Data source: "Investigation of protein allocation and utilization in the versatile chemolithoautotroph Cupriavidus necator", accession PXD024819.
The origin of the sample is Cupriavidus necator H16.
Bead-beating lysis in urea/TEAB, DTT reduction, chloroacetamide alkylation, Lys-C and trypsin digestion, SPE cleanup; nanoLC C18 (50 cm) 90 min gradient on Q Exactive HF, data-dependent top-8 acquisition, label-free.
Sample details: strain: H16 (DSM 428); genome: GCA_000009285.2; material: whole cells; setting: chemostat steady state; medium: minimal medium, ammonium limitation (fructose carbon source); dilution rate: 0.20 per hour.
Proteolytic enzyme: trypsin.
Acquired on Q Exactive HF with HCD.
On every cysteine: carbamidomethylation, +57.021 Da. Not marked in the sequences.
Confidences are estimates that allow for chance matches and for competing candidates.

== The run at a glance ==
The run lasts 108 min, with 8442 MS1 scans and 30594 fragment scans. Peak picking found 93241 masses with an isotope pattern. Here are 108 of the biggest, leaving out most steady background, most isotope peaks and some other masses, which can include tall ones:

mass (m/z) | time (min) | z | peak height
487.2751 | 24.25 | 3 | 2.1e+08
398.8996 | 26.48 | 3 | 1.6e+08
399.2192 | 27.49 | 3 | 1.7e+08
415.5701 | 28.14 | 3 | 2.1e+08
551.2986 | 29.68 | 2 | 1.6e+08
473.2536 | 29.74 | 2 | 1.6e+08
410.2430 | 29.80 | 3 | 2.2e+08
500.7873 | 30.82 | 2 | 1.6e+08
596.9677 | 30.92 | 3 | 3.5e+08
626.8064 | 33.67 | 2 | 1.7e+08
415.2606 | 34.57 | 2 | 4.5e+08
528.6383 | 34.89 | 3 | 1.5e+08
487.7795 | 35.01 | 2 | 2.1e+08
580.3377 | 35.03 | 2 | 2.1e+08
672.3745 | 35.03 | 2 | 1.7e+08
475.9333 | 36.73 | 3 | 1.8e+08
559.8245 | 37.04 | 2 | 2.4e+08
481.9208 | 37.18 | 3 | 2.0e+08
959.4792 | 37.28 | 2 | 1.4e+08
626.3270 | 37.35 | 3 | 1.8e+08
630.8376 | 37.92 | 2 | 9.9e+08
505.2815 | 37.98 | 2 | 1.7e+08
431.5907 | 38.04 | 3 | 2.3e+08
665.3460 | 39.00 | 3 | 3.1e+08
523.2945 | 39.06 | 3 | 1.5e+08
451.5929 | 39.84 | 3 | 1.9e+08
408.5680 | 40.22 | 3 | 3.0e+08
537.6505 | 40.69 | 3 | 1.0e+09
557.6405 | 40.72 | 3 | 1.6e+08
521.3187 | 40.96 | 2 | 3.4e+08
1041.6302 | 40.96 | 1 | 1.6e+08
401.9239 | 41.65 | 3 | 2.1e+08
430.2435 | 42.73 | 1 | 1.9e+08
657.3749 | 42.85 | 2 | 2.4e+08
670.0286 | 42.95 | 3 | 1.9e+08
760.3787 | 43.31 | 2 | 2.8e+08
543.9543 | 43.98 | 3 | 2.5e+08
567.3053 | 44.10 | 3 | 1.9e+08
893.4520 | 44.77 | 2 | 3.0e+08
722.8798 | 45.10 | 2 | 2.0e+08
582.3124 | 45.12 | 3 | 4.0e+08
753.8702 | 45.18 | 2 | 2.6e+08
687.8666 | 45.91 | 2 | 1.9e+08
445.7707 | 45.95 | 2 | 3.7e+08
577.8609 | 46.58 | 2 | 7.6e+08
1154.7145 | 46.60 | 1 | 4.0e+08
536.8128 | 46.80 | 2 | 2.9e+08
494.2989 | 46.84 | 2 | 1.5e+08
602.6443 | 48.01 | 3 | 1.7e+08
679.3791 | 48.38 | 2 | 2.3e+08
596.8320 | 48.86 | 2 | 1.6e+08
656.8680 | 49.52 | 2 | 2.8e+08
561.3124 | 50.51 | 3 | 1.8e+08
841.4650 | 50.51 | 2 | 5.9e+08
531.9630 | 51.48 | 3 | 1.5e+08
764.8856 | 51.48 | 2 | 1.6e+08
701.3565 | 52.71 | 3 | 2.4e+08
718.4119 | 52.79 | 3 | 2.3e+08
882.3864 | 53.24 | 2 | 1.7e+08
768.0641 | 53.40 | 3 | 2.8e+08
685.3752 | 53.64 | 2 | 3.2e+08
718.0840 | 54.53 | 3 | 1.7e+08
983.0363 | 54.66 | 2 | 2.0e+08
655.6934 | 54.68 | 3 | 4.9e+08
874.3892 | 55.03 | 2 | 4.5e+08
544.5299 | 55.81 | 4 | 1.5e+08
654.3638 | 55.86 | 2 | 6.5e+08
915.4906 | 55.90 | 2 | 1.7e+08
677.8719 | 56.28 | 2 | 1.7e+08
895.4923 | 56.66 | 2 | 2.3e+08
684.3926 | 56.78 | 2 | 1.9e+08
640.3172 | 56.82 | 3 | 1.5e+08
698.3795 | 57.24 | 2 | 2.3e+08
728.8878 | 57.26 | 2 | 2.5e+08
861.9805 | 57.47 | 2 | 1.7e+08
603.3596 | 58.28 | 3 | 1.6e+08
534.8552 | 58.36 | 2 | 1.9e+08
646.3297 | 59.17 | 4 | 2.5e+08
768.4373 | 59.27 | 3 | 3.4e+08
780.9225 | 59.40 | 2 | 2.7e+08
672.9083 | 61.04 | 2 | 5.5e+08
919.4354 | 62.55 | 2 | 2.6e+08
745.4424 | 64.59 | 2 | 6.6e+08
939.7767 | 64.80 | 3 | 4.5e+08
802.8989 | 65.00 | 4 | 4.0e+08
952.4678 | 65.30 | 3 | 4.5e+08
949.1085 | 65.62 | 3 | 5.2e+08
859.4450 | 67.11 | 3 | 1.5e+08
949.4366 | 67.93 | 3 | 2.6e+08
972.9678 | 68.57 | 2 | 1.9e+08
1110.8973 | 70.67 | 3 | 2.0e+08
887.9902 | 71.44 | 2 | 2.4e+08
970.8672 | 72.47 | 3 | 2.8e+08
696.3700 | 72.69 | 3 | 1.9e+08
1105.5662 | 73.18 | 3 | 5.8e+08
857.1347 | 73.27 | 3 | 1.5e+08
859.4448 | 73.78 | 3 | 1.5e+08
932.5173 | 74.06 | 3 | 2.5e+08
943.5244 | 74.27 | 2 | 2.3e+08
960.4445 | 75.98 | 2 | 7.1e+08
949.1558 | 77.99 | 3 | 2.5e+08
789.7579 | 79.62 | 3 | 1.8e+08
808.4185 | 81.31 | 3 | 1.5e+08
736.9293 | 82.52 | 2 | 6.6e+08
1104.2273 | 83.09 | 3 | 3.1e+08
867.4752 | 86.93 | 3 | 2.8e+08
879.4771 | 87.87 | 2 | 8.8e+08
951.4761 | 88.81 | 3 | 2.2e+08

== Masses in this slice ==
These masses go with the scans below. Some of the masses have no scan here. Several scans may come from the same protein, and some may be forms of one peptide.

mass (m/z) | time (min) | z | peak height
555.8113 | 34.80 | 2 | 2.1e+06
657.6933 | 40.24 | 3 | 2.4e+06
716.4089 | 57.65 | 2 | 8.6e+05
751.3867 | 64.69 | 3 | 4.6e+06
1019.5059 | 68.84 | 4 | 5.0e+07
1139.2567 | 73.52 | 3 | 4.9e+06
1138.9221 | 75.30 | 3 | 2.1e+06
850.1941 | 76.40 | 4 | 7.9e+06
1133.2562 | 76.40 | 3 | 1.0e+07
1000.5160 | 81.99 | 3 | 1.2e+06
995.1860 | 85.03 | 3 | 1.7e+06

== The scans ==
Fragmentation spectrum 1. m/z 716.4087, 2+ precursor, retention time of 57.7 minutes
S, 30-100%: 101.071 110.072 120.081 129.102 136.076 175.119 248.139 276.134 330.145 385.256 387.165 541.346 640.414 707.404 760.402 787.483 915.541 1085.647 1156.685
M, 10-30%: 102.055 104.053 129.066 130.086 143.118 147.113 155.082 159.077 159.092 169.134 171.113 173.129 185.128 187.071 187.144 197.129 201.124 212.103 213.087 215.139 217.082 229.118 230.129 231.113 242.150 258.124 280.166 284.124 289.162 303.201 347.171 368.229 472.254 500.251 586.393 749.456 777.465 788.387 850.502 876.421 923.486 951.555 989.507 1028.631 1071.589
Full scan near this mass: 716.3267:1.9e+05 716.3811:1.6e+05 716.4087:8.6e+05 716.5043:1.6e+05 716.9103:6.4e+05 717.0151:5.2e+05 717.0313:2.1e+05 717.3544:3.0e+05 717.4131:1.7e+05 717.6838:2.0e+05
Putative peptide: QFAGLQFVGVPLR
Reliability: 0.99
Close rivals: n/a
Annotated peaks:
y1	175.119
y3	385.256
y5	541.346
y6	640.414
y7	787.483
y8	915.541
y9	1028.631
y10	1085.647
y11	1156.685
b2	276.134
b3	347.171
y3-NH3	368.229
b2-H2O	258.124
b3-NH3	330.145
b4-NH3	387.165
b5-NH3	500.251
a1	101.071
a2	248.139
precursor-H2O 2+	707.404
internal AG	129.066
internal GL-CO	143.118
internal VP-CO	169.134
internal GL	171.113
internal VP	197.129
internal LQ	242.150
F immonium	120.081

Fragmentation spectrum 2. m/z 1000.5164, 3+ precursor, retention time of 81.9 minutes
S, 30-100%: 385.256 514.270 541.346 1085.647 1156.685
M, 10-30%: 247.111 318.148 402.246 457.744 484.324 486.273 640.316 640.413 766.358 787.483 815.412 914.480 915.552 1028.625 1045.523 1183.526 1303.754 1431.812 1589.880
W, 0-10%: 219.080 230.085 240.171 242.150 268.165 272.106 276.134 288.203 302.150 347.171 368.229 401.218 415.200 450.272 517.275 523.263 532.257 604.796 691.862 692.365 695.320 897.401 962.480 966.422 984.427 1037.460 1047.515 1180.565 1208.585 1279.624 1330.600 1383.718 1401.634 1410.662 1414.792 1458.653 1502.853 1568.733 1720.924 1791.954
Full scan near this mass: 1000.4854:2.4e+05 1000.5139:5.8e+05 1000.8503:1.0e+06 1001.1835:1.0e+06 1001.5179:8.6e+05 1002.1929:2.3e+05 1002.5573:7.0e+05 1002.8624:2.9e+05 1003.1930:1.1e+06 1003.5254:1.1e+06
Against scan 1, the neutral mass is about 1567.72 Da heavier. Shared peaks include scan 1's y3, y5, y6, y7, y9, y10 and y11.
Putative peptide: VM[Oxidation]APVPGFVMYAMSAQFAGLQFVGVPLR
Reliability: 0.99
Close rivals: n/a
Annotated peaks:
y2	288.203
y3	385.256
y4	484.324
y5	541.346
y6	640.413
y7	787.483
y9	1028.625
y10	1085.647
y11	1156.685
y12	1303.754
y13	1431.812
y14	1502.853
y15	1589.880
y16	1720.924
y17	1791.954
b2	247.111
b3	318.148
b4	415.200
b5	514.270
b8	815.412
b9	914.480
b10	1045.523
b11	1208.585
b12	1279.624
b13	1410.662
b15	1568.733
y3-NH3	368.229
y13-NH3	1414.792
b5-CH4SO	450.272
a5	486.273
internal M[Oxidation]A	219.080
internal LQ	242.150
internal APV	268.165
internal QF	276.134
internal PGF	302.150
internal AQF	347.171
internal VPGF	401.218
internal PGFVM	532.257
internal PGFVMY	695.320

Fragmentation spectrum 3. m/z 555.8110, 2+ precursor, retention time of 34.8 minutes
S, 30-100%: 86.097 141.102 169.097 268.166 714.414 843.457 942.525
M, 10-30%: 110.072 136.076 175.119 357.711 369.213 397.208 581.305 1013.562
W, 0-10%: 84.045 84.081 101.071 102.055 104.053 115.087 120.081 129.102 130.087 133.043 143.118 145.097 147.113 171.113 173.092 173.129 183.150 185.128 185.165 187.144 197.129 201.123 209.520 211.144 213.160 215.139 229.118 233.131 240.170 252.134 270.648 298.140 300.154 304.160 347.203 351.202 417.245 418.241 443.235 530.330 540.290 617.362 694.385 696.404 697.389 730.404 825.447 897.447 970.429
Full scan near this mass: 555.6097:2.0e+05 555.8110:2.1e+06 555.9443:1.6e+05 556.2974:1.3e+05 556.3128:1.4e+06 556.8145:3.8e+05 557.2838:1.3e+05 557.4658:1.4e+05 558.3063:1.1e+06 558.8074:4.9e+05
Putative peptide: PAVEPSLIER
Reliability: 0.99
Close rivals: n/a
Annotated peaks:
y1	175.119
y2	304.160
y3	417.245
y4	530.330
y5	617.362
y6	714.414
y6 2+	357.711
y7	843.457
y8	942.525
y9	1013.562
b2	169.097
b3	268.166
b4	397.208
y6-H2O	696.404
y6-NH3	697.389
y7-H2O	825.447
a2	141.102
a3	240.170
a4	369.213
internal AV-CO	143.118
internal AV	171.113
internal SL-CO	173.129
internal SL	201.123
internal VE	229.118
internal AVE	300.154
E-H2O immonium	84.045
L/I immonium	86.097
E immonium	102.055

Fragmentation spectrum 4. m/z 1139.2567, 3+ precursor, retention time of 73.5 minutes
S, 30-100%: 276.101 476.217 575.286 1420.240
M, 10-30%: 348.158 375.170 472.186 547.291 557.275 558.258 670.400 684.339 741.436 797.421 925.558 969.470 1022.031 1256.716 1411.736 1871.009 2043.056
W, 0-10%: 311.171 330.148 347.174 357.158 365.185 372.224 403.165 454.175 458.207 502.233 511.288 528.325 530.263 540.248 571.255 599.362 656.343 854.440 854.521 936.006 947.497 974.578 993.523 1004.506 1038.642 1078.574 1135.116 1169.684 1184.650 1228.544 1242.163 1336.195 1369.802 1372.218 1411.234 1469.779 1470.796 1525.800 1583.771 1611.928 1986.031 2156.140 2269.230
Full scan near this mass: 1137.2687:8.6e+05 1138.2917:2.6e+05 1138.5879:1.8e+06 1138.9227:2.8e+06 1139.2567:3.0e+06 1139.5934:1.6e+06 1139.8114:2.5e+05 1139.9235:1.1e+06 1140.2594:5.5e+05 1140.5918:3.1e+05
Putative peptide: TVM[Oxidation]QVPAGMDVLLGN[Deamidated]GSDEIISMLALAAARPGAK at M+2
Reliability: 0.90
Close rivals: n/a
Annotated peaks:
y4	372.224
y5	528.325
y6	599.362
y7	670.400
y8	741.436
y9	854.521
y10	925.558
y11	1038.642
y12	1169.684
y13	1256.716
y14	1369.802
y16	1611.928
y19	1871.009
y19 2+	936.006
y20	1986.031
y20 2+	993.523
y21	2043.056
y21 2+	1022.031
y22	2156.140
y22 2+	1078.574
y23	2269.230
y23 2+	1135.116
y24 2+	1184.650
y25 2+	1242.163
y27 2+	1336.195
y29 2+	1420.240
y30 2+	1469.779
b3	348.158
b4	476.217
b5	575.286
y29-H2O 2+	1411.234
y29-NH3 2+	1411.736
b3-H2O	330.148
b4-H2O	458.207
b5-CH4SO	511.288
b5-H2O	557.275
b5-NH3	558.258
a5	547.291
internal M[Oxidation]Q	276.101
internal PAGM	357.158
internal VM[Oxidation]Q	375.170
internal GMDV	403.165
internal PAGMD	472.186
internal PAGMDV	571.255

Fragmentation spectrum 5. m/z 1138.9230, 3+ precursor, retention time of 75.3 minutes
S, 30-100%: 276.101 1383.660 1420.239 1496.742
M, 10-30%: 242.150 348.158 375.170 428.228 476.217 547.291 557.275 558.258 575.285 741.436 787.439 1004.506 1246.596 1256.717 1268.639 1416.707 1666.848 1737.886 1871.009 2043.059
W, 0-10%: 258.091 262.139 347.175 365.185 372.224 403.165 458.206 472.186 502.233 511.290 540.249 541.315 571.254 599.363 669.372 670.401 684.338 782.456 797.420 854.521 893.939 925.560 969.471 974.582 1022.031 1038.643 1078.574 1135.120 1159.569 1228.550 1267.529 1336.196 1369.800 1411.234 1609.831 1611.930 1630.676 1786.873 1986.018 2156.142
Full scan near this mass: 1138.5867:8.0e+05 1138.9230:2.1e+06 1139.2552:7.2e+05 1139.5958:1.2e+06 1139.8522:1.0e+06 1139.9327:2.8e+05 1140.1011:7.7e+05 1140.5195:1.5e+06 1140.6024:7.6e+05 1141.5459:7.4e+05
Putative peptide: SVM[Oxidation]QVPAGM[Oxidation]DVLLGNGSDEIISMLALAAARPGAK
Reliability: 0.90
Close rivals: n/a
Annotated peaks:
y4	372.224
y6	599.363
y7	670.401
y8	741.436
y9	854.521
y10	925.560
y11	1038.643
y13	1256.717
y14	1369.800
y16	1611.930
y19	1871.009

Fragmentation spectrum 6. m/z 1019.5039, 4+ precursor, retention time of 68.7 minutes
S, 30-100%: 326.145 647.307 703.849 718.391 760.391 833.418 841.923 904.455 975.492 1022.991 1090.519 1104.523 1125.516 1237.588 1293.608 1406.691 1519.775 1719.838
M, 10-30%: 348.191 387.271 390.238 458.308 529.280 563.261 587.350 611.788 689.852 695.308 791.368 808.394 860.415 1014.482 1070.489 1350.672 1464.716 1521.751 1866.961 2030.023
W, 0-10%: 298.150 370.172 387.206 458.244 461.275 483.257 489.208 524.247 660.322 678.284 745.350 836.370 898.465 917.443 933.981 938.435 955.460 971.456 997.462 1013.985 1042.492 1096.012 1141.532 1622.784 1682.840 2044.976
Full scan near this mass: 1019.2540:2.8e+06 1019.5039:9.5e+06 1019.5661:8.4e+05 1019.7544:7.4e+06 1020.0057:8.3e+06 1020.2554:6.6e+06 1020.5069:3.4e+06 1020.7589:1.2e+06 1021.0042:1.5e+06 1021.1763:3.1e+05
Putative peptide: AAMLAAMAEHQPAIIYLAYPNNPTGNLFDAADMEAIVR at M+1
Reliability: 0.99
Close rivals: n/a
Annotated peaks:
y3	387.271
y4	458.308
y5	587.350
y6	718.391
y7	833.418
y8	904.455
y9	975.492
y10	1090.519
y11	1237.588
y12	1350.672
y13	1464.716
y15	1622.784
y16	1719.838
y17 2+	917.443
y19	2044.976
y19 2+	1022.991
y20 2+	1104.523
b4	387.206
b5	458.244
b6	529.280
b7	660.322
b10	997.462
b11	1125.516
b11 2+	563.261
b12 2+	611.788
b13	1293.608
b13 2+	647.307
b14	1406.691
b14 2+	703.849
b15	1519.775
b15 2+	760.391
b16	1682.840
b16 2+	841.923
b17 2+	898.465
b18	1866.961
b18 2+	933.981
b19	2030.023
y19-H2O 2+	1013.985
y19-NH3 2+	1014.482
y20-NH3 2+	1096.012
internal PNN	326.145
internal YLA	348.191
internal NPTG	370.172
internal IIY	390.238
internal AIIY	461.275
internal PTGNL	483.257
internal YPNN	489.208
internal PNNPT	524.247

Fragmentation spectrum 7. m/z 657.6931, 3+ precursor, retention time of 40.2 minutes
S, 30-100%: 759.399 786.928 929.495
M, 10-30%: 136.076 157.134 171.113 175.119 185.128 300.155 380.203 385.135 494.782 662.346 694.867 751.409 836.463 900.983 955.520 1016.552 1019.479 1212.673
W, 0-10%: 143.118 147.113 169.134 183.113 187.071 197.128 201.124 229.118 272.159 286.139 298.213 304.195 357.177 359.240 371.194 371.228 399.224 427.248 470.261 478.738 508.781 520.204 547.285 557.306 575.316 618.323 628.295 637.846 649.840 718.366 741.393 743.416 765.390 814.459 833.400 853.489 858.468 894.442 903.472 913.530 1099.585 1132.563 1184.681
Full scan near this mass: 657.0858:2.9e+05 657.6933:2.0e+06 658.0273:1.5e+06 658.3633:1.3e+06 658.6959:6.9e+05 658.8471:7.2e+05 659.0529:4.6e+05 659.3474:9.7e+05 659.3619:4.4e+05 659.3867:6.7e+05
Putative peptide: LGEVALNRYPVPSSEALR
Reliability: 0.99
Close rivals: n/a
Annotated peaks:
y1	175.119
y3	359.240
y5	575.316
y6	662.346
y7	759.399
y7 2+	380.203
y8	858.468
y9	955.520
y11 2+	637.846
y12 2+	694.867
y13 2+	751.409
y14 2+	786.928
y15 2+	836.463
y16 2+	900.983
y17 2+	929.495
b2	171.113
b3	300.155
b4	399.224
b5	470.261
b8	853.489
b8 2+	427.248
b9	1016.552
b9 2+	508.781
b10 2+	557.306
b11	1212.673
y7-H2O	741.393
y7-H2O 2+	371.194
a2	143.118
a3	272.159
a4	371.228
a11	1184.681
internal AL-CO	157.134
internal PV-CO	169.134
internal AL	185.128
internal GE	187.071
internal PV	197.128
internal EV-CO	201.124
internal EV	229.118
internal GEV	286.139
internal GEVA	357.177
Y immonium	136.076

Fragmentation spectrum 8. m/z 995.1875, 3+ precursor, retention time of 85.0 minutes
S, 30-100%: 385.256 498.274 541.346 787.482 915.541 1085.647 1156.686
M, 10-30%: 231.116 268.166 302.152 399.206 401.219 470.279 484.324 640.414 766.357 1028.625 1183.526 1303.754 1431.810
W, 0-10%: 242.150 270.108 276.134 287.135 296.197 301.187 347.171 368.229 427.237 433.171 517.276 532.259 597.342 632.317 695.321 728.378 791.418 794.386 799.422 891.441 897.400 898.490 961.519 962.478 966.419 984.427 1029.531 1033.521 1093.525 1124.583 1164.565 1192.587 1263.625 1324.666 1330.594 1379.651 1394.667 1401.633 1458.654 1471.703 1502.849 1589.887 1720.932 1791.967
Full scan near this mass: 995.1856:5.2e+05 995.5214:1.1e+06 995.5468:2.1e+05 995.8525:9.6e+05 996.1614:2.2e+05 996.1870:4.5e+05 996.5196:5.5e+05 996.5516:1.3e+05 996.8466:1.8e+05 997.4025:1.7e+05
Relative to scan 2, the neutral mass is about 15.99 Da lighter. The peaks in common include scan 2's y10, y11, y12, y13, y14, y15, y16 and y17. Moved by the same mass: scan 2's b3 to 302.152, b4 to 399.206, b5 to 498.274, b8 to 799.422, b9 to 898.490.
Putative peptide: VMAPVPGFVMYAMSAQFAGLQFVGVPLR
Reliability: 0.99
Close rivals: n/a
Annotated peaks:
y3	385.256
y4	484.324
y5	541.346
y6	640.414
y7	787.482
y8	915.541
y9	1028.625
y10	1085.647
y11	1156.686
y12	1303.754
y13	1431.810
y14	1502.849
y15	1589.887
y16	1720.932
y17	1791.967
b2	231.116
b3	302.152
b4	399.206
b5	498.274
b8	799.422
b9	898.490
b10	1029.531
b11	1192.587
b12	1263.625
b13	1394.667
y3-NH3	368.229
a5	470.279
internal LQ	242.150
internal APV	268.166
internal QF	276.134
internal SAQ	287.135
internal AQF	347.171
internal VPGF	401.219
internal PGFVM	532.259
internal PVPGFV	597.342
internal PGFVMY	695.321

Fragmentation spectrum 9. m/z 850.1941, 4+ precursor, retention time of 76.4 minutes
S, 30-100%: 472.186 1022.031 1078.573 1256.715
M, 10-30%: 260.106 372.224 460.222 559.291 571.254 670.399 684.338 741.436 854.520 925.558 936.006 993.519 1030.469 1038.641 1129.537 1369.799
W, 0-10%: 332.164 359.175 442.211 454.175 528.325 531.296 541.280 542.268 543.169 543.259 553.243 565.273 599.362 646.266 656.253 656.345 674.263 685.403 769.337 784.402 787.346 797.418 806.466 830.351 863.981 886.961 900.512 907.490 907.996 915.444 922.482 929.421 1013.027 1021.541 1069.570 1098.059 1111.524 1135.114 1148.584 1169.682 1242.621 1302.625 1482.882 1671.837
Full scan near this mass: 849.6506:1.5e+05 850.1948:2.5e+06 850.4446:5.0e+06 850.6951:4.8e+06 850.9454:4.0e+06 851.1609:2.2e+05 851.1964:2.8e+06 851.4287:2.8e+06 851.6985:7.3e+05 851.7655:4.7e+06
Putative peptide: TVMQVPAGMDVLLGN[Deamidated]GSDEIISMLALAAARPGAK
Reliability: 0.99
Close rivals: n/a
Annotated peaks:
y4	372.224
y5	528.325
y6	599.362
y7	670.399
y8	741.436
y9	854.520
y10	925.558
y11	1038.641
y12	1169.682
y13	1256.715
y14	1369.799
y14 2+	685.403
y15	1482.882
y16 2+	806.466
y17 2+	863.981
y18 2+	907.490
y19 2+	936.006
y20 2+	993.519
y21 2+	1022.031
y22 2+	1078.573
y23 2+	1135.114
b3	332.164
b4	460.222
b5	559.291
b6	656.345
b8	784.402
b9	915.444
b10	1030.469
b11	1129.537
b12	1242.621
y21-H2O 2+	1013.027
y22-H2O 2+	1069.570
b4-H2O	442.211
b5-H2O	541.280
b5-NH3	542.268
b11-H2O	1111.524
a5	531.296
internal MQ	260.106
internal VMQ	359.175
internal PAGMD	472.186
internal PAGMDV	571.254
y18 2+ isotope	907.996

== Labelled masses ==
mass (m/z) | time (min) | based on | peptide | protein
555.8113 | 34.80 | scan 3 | PAVEPSLIER | hisC
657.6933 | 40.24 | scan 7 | LGEVALNRYPVPSSEALR | hisC
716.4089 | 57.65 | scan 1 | QFAGLQFVGVPLR | hisC
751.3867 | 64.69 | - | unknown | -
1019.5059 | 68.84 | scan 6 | AAMLAAMAEHQPAIIYLAYPNNPTGNLFDAADMEAIVR at M+1 | hisC
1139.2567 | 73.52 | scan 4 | TVM[Oxidation]QVPAGMDVLLGN[Deamidated]GSDEIISMLALAAARPGAK at M+2 | hisC
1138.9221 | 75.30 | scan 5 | SVM[Oxidation]QVPAGM[Oxidation]DVLLGNGSDEIISMLALAAARPGAK | a variant or close relative of hisC
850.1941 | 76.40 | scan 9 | TVMQVPAGMDVLLGN[Deamidated]GSDEIISMLALAAARPGAK | hisC
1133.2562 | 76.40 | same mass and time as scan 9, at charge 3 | TVMQVPAGMDVLLGN[Deamidated]GSDEIISMLALAAARPGAK | hisC
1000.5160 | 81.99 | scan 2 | VM[Oxidation]APVPGFVMYAMSAQFAGLQFVGVPLR | hisC
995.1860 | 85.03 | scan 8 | VMAPVPGFVMYAMSAQFAGLQFVGVPLR | hisC

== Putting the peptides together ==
- Scans 1, 2, 3, 4, 5, 6, 7, 8 and 9: 7 peptides of Histidinol-phosphate aminotransferase (hisC, Q0K688) or of its close relatives.